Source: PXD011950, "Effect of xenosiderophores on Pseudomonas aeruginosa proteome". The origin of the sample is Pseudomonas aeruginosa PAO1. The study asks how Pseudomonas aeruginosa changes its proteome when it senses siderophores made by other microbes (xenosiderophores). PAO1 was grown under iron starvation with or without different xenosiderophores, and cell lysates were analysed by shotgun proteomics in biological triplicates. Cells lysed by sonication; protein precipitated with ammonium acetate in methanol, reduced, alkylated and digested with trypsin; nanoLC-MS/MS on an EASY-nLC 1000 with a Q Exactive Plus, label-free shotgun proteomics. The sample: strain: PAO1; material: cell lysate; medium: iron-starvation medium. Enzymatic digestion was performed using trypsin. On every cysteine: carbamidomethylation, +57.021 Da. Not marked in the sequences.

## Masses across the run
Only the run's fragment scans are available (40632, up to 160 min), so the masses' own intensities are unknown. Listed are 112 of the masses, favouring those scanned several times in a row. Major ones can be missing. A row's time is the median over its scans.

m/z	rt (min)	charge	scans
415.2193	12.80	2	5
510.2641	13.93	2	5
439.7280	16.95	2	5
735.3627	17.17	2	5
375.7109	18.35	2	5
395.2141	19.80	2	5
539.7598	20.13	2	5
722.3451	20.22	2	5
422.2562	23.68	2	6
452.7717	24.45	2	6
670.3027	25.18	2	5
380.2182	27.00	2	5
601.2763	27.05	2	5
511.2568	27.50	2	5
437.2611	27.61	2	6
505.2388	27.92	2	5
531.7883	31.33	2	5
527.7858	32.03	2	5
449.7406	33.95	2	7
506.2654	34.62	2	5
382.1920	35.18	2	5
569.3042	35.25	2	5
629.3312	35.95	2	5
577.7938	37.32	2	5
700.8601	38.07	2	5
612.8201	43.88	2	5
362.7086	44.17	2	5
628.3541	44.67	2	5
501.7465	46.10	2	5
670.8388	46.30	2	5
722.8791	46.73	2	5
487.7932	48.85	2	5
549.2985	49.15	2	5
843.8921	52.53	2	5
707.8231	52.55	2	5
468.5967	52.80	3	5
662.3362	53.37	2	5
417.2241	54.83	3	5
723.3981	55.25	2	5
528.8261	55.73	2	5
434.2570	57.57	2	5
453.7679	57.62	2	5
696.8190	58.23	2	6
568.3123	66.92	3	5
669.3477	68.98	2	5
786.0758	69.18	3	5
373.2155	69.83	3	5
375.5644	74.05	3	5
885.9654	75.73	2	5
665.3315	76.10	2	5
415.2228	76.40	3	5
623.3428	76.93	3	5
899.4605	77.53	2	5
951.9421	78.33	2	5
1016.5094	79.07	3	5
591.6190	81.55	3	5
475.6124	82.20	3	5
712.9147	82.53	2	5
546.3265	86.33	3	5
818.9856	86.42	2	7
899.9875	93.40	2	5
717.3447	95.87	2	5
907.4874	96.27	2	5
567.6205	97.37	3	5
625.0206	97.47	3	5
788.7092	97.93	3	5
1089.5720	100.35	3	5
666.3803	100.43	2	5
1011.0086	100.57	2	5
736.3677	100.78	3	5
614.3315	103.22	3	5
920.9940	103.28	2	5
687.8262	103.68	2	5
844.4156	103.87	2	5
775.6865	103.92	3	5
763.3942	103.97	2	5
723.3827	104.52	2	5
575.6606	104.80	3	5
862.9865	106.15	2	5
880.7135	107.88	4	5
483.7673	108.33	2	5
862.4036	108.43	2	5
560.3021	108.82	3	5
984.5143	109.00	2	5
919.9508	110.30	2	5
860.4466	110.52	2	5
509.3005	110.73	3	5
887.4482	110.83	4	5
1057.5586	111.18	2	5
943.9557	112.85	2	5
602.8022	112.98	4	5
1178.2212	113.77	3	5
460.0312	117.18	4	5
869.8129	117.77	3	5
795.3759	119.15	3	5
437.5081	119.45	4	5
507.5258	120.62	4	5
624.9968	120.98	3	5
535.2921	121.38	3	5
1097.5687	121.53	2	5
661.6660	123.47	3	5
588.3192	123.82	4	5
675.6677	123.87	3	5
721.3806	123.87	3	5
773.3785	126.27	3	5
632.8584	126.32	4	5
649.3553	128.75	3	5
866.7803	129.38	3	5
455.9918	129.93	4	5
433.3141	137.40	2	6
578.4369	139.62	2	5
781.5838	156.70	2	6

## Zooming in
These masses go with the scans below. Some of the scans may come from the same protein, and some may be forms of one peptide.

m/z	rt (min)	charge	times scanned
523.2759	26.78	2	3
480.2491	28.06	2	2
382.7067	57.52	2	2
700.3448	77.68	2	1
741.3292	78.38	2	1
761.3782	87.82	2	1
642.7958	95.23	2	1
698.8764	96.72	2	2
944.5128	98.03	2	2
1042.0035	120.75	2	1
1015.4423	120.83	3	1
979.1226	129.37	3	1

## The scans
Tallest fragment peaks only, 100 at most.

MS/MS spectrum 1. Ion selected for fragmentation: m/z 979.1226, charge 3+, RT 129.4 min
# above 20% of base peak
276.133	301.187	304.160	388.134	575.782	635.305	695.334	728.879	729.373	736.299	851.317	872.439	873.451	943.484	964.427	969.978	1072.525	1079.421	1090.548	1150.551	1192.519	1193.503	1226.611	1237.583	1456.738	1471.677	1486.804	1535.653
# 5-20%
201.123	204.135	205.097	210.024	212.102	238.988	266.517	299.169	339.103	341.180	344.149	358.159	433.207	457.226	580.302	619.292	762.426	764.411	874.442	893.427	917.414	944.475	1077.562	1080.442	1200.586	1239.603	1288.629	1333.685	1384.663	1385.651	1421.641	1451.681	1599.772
Ions assigned: 304.160 y2+ +ER | 580.302 y4+ +YL | 695.334 y5+ +D | 1150.551 y9+ | 575.782 y9++ | 1237.583 y10+ +S | 619.292 y10++ | 1384.663 y11+ +F | 1471.677 y12+ +S | 1599.772 y13+ +Q | 205.097 b2+ +GF | 276.133 b3+ +A | 299.169 internal QAV | 433.207 internal FAVD
Matches:
  GFAVDGAEGFSQAVQSFSPNMLDYLER | very likely, 90%
Protein: AmbD (ambD, Q9I1H2)
Probably mixed in: GVTTREDLAEQSIDDLLDIDGMDEER [z=3] - 851.317 y7+ | 872.439 b8+ | 943.484 b9+ | 1072.525 b10+ | 1079.421 y9+ | 1200.586 b11+ | 1535.653 y13+

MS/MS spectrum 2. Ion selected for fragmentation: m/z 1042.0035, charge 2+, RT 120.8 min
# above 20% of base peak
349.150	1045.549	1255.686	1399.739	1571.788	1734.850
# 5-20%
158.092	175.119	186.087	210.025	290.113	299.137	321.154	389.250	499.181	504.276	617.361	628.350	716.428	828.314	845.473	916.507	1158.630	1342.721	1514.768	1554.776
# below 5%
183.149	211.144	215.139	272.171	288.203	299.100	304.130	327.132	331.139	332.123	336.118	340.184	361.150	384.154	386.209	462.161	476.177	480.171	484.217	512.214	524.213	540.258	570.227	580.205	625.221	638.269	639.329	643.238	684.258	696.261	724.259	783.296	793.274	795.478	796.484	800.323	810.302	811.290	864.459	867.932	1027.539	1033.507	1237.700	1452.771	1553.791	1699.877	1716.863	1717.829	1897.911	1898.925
Ions assigned: 175.119 y1+ +R | 288.203 y2+ +I | 389.250 y3+ +T | 504.276 y4+ +D | 617.361 y5+ +L | 716.428 y6+ +V | 845.473 y7+ +E | 916.507 y8+ +A | 1045.549 y9+ +E | 1158.630 y10+ +I | 1255.686 y11+ +P | 628.350 y11++ | 1342.721 y12+ +S | 1399.739 y13+ +G | 1514.768 y14+ +D | 1571.788 y15+ +G | 1734.850 y16+ +Y | 867.932 y16++ | 1897.911 y17+ +Y | 186.087 b2+ +NA | 349.150 b3+ +Y | 512.214 b4+ +Y | 684.258 b6+ +GD | 828.314 b8+ +GS | 1027.539 y9-H2O+ | 1553.791 y15-H2O+ | 1717.829 y16-NH3+ | 331.139 b3-H2O+ | 332.123 b3-NH3+ | 724.259 b7-NH3+ | 810.302 b8-H2O+ | 811.290 b8-NH3+ | 158.092 a2+ | 321.154 a3+ | 484.217 a4+ | 800.323 a8+ | 183.149 internal PI-CO | 211.144 internal PI | 215.139 internal TI | 299.137 internal YY-CO | 327.132 internal YY | 336.118 internal YGD | 340.184 internal PIE | 384.154 internal YYG | 499.181 internal YYGD | 639.329 internal PIEAEV | 1898.925 y17+ iso1
Matches:
  NAYYGDGSPIEAEVLDTIR | near certain, 99%
Protein: AmbD (ambD, Q9I1H2)

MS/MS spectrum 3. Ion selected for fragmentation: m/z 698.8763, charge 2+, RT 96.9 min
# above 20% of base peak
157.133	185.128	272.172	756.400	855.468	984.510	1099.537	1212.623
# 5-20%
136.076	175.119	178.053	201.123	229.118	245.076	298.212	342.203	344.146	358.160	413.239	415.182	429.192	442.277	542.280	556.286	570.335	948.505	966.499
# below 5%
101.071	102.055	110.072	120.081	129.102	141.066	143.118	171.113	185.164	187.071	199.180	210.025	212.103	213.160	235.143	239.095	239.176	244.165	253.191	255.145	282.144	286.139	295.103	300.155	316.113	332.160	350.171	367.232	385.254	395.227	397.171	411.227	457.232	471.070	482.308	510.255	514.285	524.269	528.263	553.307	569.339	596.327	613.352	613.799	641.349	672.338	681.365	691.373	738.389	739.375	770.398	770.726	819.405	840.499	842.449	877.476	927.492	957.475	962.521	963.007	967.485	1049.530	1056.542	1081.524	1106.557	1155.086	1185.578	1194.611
Ions assigned: 175.119 y1+ +R | 272.172 y2+ +P | 385.254 y3+ +L | 442.277 y4+ +G | 570.335 y5+ +Q | 756.400 y7+ +GE | 855.468 y8+ +V | 984.510 y9+ +E | 1099.537 y10+ +D | 1212.623 y11+ +L | 185.128 b2+ +AL | 298.212 b3+ +L | 413.239 b4+ +D | 542.280 b5+ +E | 641.349 b6+ +V | 255.145 y2-NH3+ | 553.307 y5-NH3+ | 681.365 y6-H2O+ | 738.389 y7-H2O+ | 739.375 y7-NH3+ | 966.499 y9-H2O+ | 967.485 y9-NH3+ | 1081.524 y10-H2O+ | 1194.611 y11-H2O+ | 395.227 b4-H2O+ | 524.269 b5-H2O+ | 157.133 a2+ | 514.285 a5+ | 613.352 a6+ | 143.118 internal GL-CO | 171.113 internal GL | 187.071 internal GE | 201.123 internal LD-CO | 229.118 internal LD | 245.076 internal DE | 286.139 internal EVG | 342.203 internal LLD | 344.146 internal DEV | 358.160 internal LDE | 415.182 internal EVGE | 457.232 internal LDEV | 101.071 imm(Q) | 102.055 imm(E)
Matches:
  ALLDEVGEQGLPR | near certain, 99%
Protein: AmbD (ambD, Q9I1H2)

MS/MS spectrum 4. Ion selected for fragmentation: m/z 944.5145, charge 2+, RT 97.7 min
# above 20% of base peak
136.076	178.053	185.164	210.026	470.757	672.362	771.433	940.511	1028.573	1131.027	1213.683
Ions assigned: 672.362 y6+ | 771.433 y7+ +V | 1028.573 y10+ +GTV | 1213.683 y12+ +GK | 185.164 a2+
Matches:
  LVEFDAGKGTVVPSLAER | toss-up, 60%
Protein: Probable di/tripeptide-binding protein 5 (dppA5, A0A0H2ZI72), if the peptide is right

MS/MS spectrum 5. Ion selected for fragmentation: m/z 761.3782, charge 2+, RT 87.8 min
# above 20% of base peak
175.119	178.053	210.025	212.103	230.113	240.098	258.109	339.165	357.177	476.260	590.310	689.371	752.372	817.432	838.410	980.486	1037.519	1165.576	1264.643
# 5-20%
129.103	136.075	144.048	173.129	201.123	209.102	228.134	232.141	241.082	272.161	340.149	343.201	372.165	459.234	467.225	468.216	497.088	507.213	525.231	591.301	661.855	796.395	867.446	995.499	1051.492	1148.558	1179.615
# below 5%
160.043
Ions assigned: 175.119 y1+ +R | 232.141 y2+ +G | 476.260 y4+ +PF | 590.310 y5+ +N | 689.371 y6+ +V | 817.432 y7+ +Q | 980.486 y8+ +Y | 1037.519 y9+ +G | 1165.576 y10+ +Q | 1264.643 y11+ +V | 258.109 b2+ +QE | 357.177 b3+ +V | 459.234 y4-NH3+ | 1148.558 y10-NH3+ | 240.098 b2-H2O+ | 241.082 b2-NH3+ | 339.165 b3-H2O+ | 340.149 b3-NH3+ | 467.225 b4-H2O+ | 525.231 b5-NH3+ | 230.113 a2+ | 752.372 parent-H2O++ | 212.103 internal NP | 228.134 internal VQ | 136.075 imm(Y)
Matches:
  QEVQGYQVNPFGR | near certain, 99%
Protein: Probable di/tripeptide-binding protein 5 (dppA5, A0A0H2ZI72)

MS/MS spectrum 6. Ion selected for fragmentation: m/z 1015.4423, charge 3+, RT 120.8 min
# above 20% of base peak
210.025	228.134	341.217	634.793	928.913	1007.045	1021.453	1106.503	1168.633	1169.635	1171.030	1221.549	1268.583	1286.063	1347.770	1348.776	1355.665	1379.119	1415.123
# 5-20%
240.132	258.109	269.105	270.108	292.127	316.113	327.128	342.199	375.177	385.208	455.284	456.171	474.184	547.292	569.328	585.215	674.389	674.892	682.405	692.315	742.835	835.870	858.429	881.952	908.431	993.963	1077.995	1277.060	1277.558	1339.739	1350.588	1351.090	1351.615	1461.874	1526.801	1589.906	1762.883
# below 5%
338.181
Ions assigned: 547.292 y4+ | 375.177 y6++ +SD | 1268.583 y10+ | 634.793 y10++ | 692.315 y11++ +D | 742.835 y12++ +T | 835.870 y13++ +W | 928.913 y14++ +W | 1021.453 y16++ +GQ | 1077.995 y17++ +L | 1106.503 y18++ +G | 1171.030 y19++ +E | 1221.549 y20++ +T | 1286.063 y21++ +E | 1350.588 y22++ +E | 1379.119 y23++ +G | 474.184 b5+ | 1277.060 y21-H2O++ | 1277.558 y21-NH3++ | 270.108 b3-H2O+ | 327.128 b4-H2O+ | 456.171 b5-H2O+ | 585.215 b6-H2O+ | 228.134 internal GLG | 258.109 internal QE | 292.127 internal YQ | 316.113 internal GEE | 1351.090 y22++ iso1
Matches:
  ESAGEETEGLGQWWTDYQEVSDSERR | near certain, 99%
Protein: Poly(A) polymerase I (pcnB, Q9HV72)

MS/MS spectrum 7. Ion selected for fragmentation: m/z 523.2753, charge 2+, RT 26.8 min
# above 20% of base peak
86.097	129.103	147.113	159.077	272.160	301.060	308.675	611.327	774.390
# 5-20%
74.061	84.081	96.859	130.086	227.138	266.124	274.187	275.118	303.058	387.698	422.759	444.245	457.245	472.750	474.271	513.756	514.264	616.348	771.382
Ions assigned: 147.113 y1+ +K | 474.271 y4+ +QAQ | 611.327 y5+ +H | 774.390 y6+ +Y | 387.698 y6++ | 444.245 y7++ +L | 472.750 y8++ +G | 159.077 b2+ +TG | 272.160 b3+ +L | 771.382 b7+ | 129.103 y1-H2O+ | 130.086 y1-NH3+ | 457.245 y4-NH3+ | 74.061 a1+ | 514.264 parent-H2O++ | 266.124 internal HQ | 84.081 imm(K-NH3) | 86.097 imm(L/I)
Matches:
  TGLYHQAQK | near certain, 99%
Protein: Probable di/tripeptide-binding protein 5 (dppA5, A0A0H2ZI72)

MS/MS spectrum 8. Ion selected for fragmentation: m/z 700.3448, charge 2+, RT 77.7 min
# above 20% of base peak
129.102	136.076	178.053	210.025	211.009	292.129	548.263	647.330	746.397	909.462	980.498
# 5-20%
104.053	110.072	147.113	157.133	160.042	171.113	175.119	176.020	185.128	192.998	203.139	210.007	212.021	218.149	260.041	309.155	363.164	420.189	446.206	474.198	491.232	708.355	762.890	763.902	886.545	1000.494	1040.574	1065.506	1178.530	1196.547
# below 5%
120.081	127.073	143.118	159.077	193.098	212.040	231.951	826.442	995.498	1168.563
Ions assigned: 175.119 y1+ +R | 548.263 y5+ | 647.330 y6+ +V | 746.397 y7+ +V | 980.498 y9+ +AY | 292.129 b3+ +AGY | 420.189 b4+ +Q | 491.232 b5+ +A | 474.198 b5-NH3+ | 363.164 internal YQA | 136.076 imm(Y)
Matches:
  AGYQAYVVGGCVR | near certain, 99%
Protein: Poly(A) polymerase I (pcnB, Q9HV72)

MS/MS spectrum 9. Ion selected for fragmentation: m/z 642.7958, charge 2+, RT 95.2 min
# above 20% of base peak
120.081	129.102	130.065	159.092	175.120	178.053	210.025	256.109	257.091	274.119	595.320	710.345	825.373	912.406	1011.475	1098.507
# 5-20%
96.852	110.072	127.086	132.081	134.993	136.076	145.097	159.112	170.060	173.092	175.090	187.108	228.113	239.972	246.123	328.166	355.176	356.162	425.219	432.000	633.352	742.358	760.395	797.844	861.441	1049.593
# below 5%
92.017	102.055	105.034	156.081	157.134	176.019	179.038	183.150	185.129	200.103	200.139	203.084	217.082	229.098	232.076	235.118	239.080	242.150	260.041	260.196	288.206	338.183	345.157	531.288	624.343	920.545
Ions assigned: 175.120 y1+ +R | 338.183 y2+ +Y | 425.219 y3+ +S | 595.320 y5+ +GL | 710.345 y6+ +D | 825.373 y7+ +D | 912.406 y8+ +S | 1011.475 y9+ +V | 1098.507 y10+ +S | 274.119 b2+ +WS | 256.109 b2-H2O+ | 355.176 b3-H2O+ | 246.123 a2+ | 159.112 internal SV-CO | 187.108 internal SV | 136.076 imm(Y) | 159.092 imm(W)
Matches:
  WSVSDDGLSYR | near certain, 99%
Protein: Probable di/tripeptide-binding protein 5 (dppA5, A0A0H2ZI72)

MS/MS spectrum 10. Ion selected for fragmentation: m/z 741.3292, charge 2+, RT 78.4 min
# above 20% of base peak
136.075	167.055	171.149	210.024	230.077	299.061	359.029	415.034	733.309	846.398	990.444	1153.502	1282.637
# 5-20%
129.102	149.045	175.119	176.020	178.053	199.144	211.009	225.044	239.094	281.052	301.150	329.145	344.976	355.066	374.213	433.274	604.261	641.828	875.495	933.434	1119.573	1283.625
Ions assigned: 175.119 y1+ +R | 374.213 y3+ +AQ | 604.261 y5+ +DD | 733.309 y6+ +E | 846.398 y7+ +L | 933.434 y8+ +S | 990.444 y9+ +G | 1153.502 y10+ +Y | 230.077 b2+ +DN | 329.145 b3+ +V | 301.150 a3+ | 136.075 imm(Y)
Matches:
  DNVYGSLEDDAQR | near certain, 99%
Protein: Poly(A) polymerase I (pcnB, Q9HV72)

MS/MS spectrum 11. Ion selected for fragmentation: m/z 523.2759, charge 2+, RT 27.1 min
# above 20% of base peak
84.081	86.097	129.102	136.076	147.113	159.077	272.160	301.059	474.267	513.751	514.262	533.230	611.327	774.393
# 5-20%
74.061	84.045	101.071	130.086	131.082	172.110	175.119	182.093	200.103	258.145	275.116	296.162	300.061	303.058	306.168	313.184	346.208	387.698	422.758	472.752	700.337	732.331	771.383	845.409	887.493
Same precursor as scan 7 and at about the same time. Recurring here: that scan's b3+, b7+, y1+, y4+, y5+, y6+, y6++ and y8++.
Ions assigned: 147.113 y1+ +K | 346.208 y3+ +AQ | 474.267 y4+ +Q | 611.327 y5+ +H | 306.168 y5++ | 774.393 y6+ +Y | 387.698 y6++ | 472.752 y8++ +GL | 159.077 b2+ +TG | 272.160 b3+ +L | 700.337 b6+ +YHQ | 771.383 b7+ +A | 129.102 y1-H2O+ | 130.086 y1-NH3+ | 258.145 y2-NH3+ | 74.061 a1+ | 131.082 a2+ | 172.110 internal QA-CO | 200.103 internal QA | 84.045 imm(Q-NH3) | 84.081 imm(K-NH3) | 86.097 imm(L/I) | 101.071 imm(Q) | 136.076 imm(Y)
Matches:
  TGLYHQAQK | near certain, 99%
Protein: Probable di/tripeptide-binding protein 5 (dppA5, A0A0H2ZI72)

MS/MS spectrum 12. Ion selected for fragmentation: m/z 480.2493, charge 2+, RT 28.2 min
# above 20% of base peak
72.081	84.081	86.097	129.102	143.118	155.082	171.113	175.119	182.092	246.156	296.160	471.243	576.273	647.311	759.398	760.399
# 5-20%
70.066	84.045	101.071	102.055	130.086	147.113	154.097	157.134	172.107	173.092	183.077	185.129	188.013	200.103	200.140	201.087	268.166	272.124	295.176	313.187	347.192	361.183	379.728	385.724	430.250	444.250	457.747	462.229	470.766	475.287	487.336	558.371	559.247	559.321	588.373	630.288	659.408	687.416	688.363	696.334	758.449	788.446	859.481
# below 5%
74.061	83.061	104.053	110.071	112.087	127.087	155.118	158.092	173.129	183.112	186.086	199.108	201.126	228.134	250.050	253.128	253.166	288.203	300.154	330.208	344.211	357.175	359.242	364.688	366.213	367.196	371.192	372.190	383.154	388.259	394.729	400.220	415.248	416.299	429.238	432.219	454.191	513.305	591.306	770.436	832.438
Ions assigned: 175.119 y1+ +R | 246.156 y2+ +A | 361.183 y3+ +D | 462.229 y4+ +T | 576.273 y5+ +N | 647.311 y6+ +A | 760.399 y7+ +L | 200.103 b2+ +QA | 313.187 b3+ +L | 158.092 y1-NH3+ | 559.247 y5-NH3+ | 630.288 y6-NH3+ | 372.190 y7-NH3++ | 182.092 b2-H2O+ | 183.077 b2-NH3+ | 295.176 b3-H2O+ | 296.160 b3-NH3+ | 366.213 b4-H2O+ | 367.196 b4-NH3+ | 696.334 b7-H2O+ | 101.071 a1+ | 172.107 a2+ | 471.243 parent-H2O++ | 400.220 internal LANT | 74.061 imm(T) | 84.045 imm(Q-NH3) | 86.097 imm(L/I) | 112.087 imm(R-NH3)
Matches:
  QALANTDAR | near certain, 99%
Protein: Poly(A) polymerase I (pcnB, Q9HV72)
Probably mixed in: VAEALKAEK [z=2] - 147.113 y1+ | 171.113 b2+ | 300.154 b3+ | 347.192 y3+ | 371.192 b4+ | 475.287 y4+ | 588.373 y5+ | 659.408 y6+ | 788.446 y7+

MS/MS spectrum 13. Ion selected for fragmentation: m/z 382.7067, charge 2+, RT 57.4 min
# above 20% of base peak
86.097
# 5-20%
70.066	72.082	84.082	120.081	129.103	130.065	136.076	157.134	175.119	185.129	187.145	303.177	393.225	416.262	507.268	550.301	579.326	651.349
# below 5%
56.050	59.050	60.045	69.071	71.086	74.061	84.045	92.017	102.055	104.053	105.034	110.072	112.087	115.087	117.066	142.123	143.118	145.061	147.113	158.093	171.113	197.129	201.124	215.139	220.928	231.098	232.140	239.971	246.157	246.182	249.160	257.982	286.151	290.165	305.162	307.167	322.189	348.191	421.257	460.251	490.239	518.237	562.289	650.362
Ions assigned: 175.119 y1+ +R | 246.157 y2+ +A | 393.225 y3+ +F | 507.268 y4+ +N | 145.061 b2+ +SG | 158.093 y1-NH3+ | 490.239 y4-NH3+ | 60.045 a1+ | 117.066 a2+ | 143.118 internal GL-CO | 171.113 internal GL | 86.097 imm(L/I) | 112.087 imm(R-NH3) | 120.081 imm(F)
Matches:
  SGLNFAR | near certain, 98%
Protein: Probable di/tripeptide-binding protein 5 (dppA5, A0A0H2ZI72)
Probably mixed in: LAYLAGR [z=2] - 185.129 b2+ | 232.140 y2+ | 303.177 y3+ | 348.191 b3+ | 416.262 y4+ | 579.326 y5+ | 650.362 y6+

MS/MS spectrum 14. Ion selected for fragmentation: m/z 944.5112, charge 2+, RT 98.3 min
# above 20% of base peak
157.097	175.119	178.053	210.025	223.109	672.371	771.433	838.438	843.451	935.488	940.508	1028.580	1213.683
Ions assigned: 175.119 y1+ +R | 672.371 y6+ | 771.433 y7+ +V | 1028.580 y10+ +GTV | 1213.683 y12+ +GK | 838.438 y16++
Matches:
  LVEFDAGKGTVVPSLAER | very likely, 90%
Protein: Probable di/tripeptide-binding protein 5 (dppA5, A0A0H2ZI72)

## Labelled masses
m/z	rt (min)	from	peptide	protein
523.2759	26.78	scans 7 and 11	TGLYHQAQK	dppA5
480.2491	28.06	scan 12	QALANTDAR	pcnB
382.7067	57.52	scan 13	SGLNFAR	dppA5
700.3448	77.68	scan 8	AGYQAYVVGGCVR	pcnB
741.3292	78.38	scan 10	DNVYGSLEDDAQR	pcnB
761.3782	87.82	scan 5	QEVQGYQVNPFGR	dppA5
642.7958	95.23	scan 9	WSVSDDGLSYR	dppA5
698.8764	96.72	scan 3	ALLDEVGEQGLPR	ambD
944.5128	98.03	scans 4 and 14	LVEFDAGKGTVVPSLAER	dppA5
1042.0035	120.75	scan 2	NAYYGDGSPIEAEVLDTIR	ambD
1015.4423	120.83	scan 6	ESAGEETEGLGQWWTDYQEVSDSERR	pcnB
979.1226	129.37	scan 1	GFAVDGAEGFSQAVQSFSPNMLDYLER	ambD

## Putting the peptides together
- Scans 1, 2 and 3: 3 peptides of AmbD (ambD, Q9I1H2). These scans cover residues 70-96 and 258-289 of its 339 residues.
- Scans 5, 7, 9, 11, 13 and 14: 5 peptides of Probable di/tripeptide-binding protein 5 (dppA5, A0A0H2ZI72). These scans cover residues 57-85, 445-451, 474-482 and 504-516 of its 526 residues. Scan 4 may belong here too.
- Scans 6, 8, 10 and 12: 4 peptides of Poly(A) polymerase I (pcnB, Q9HV72). These scans cover residues 52-64, 143-155, 291-299 and 401-426 of its 467 residues.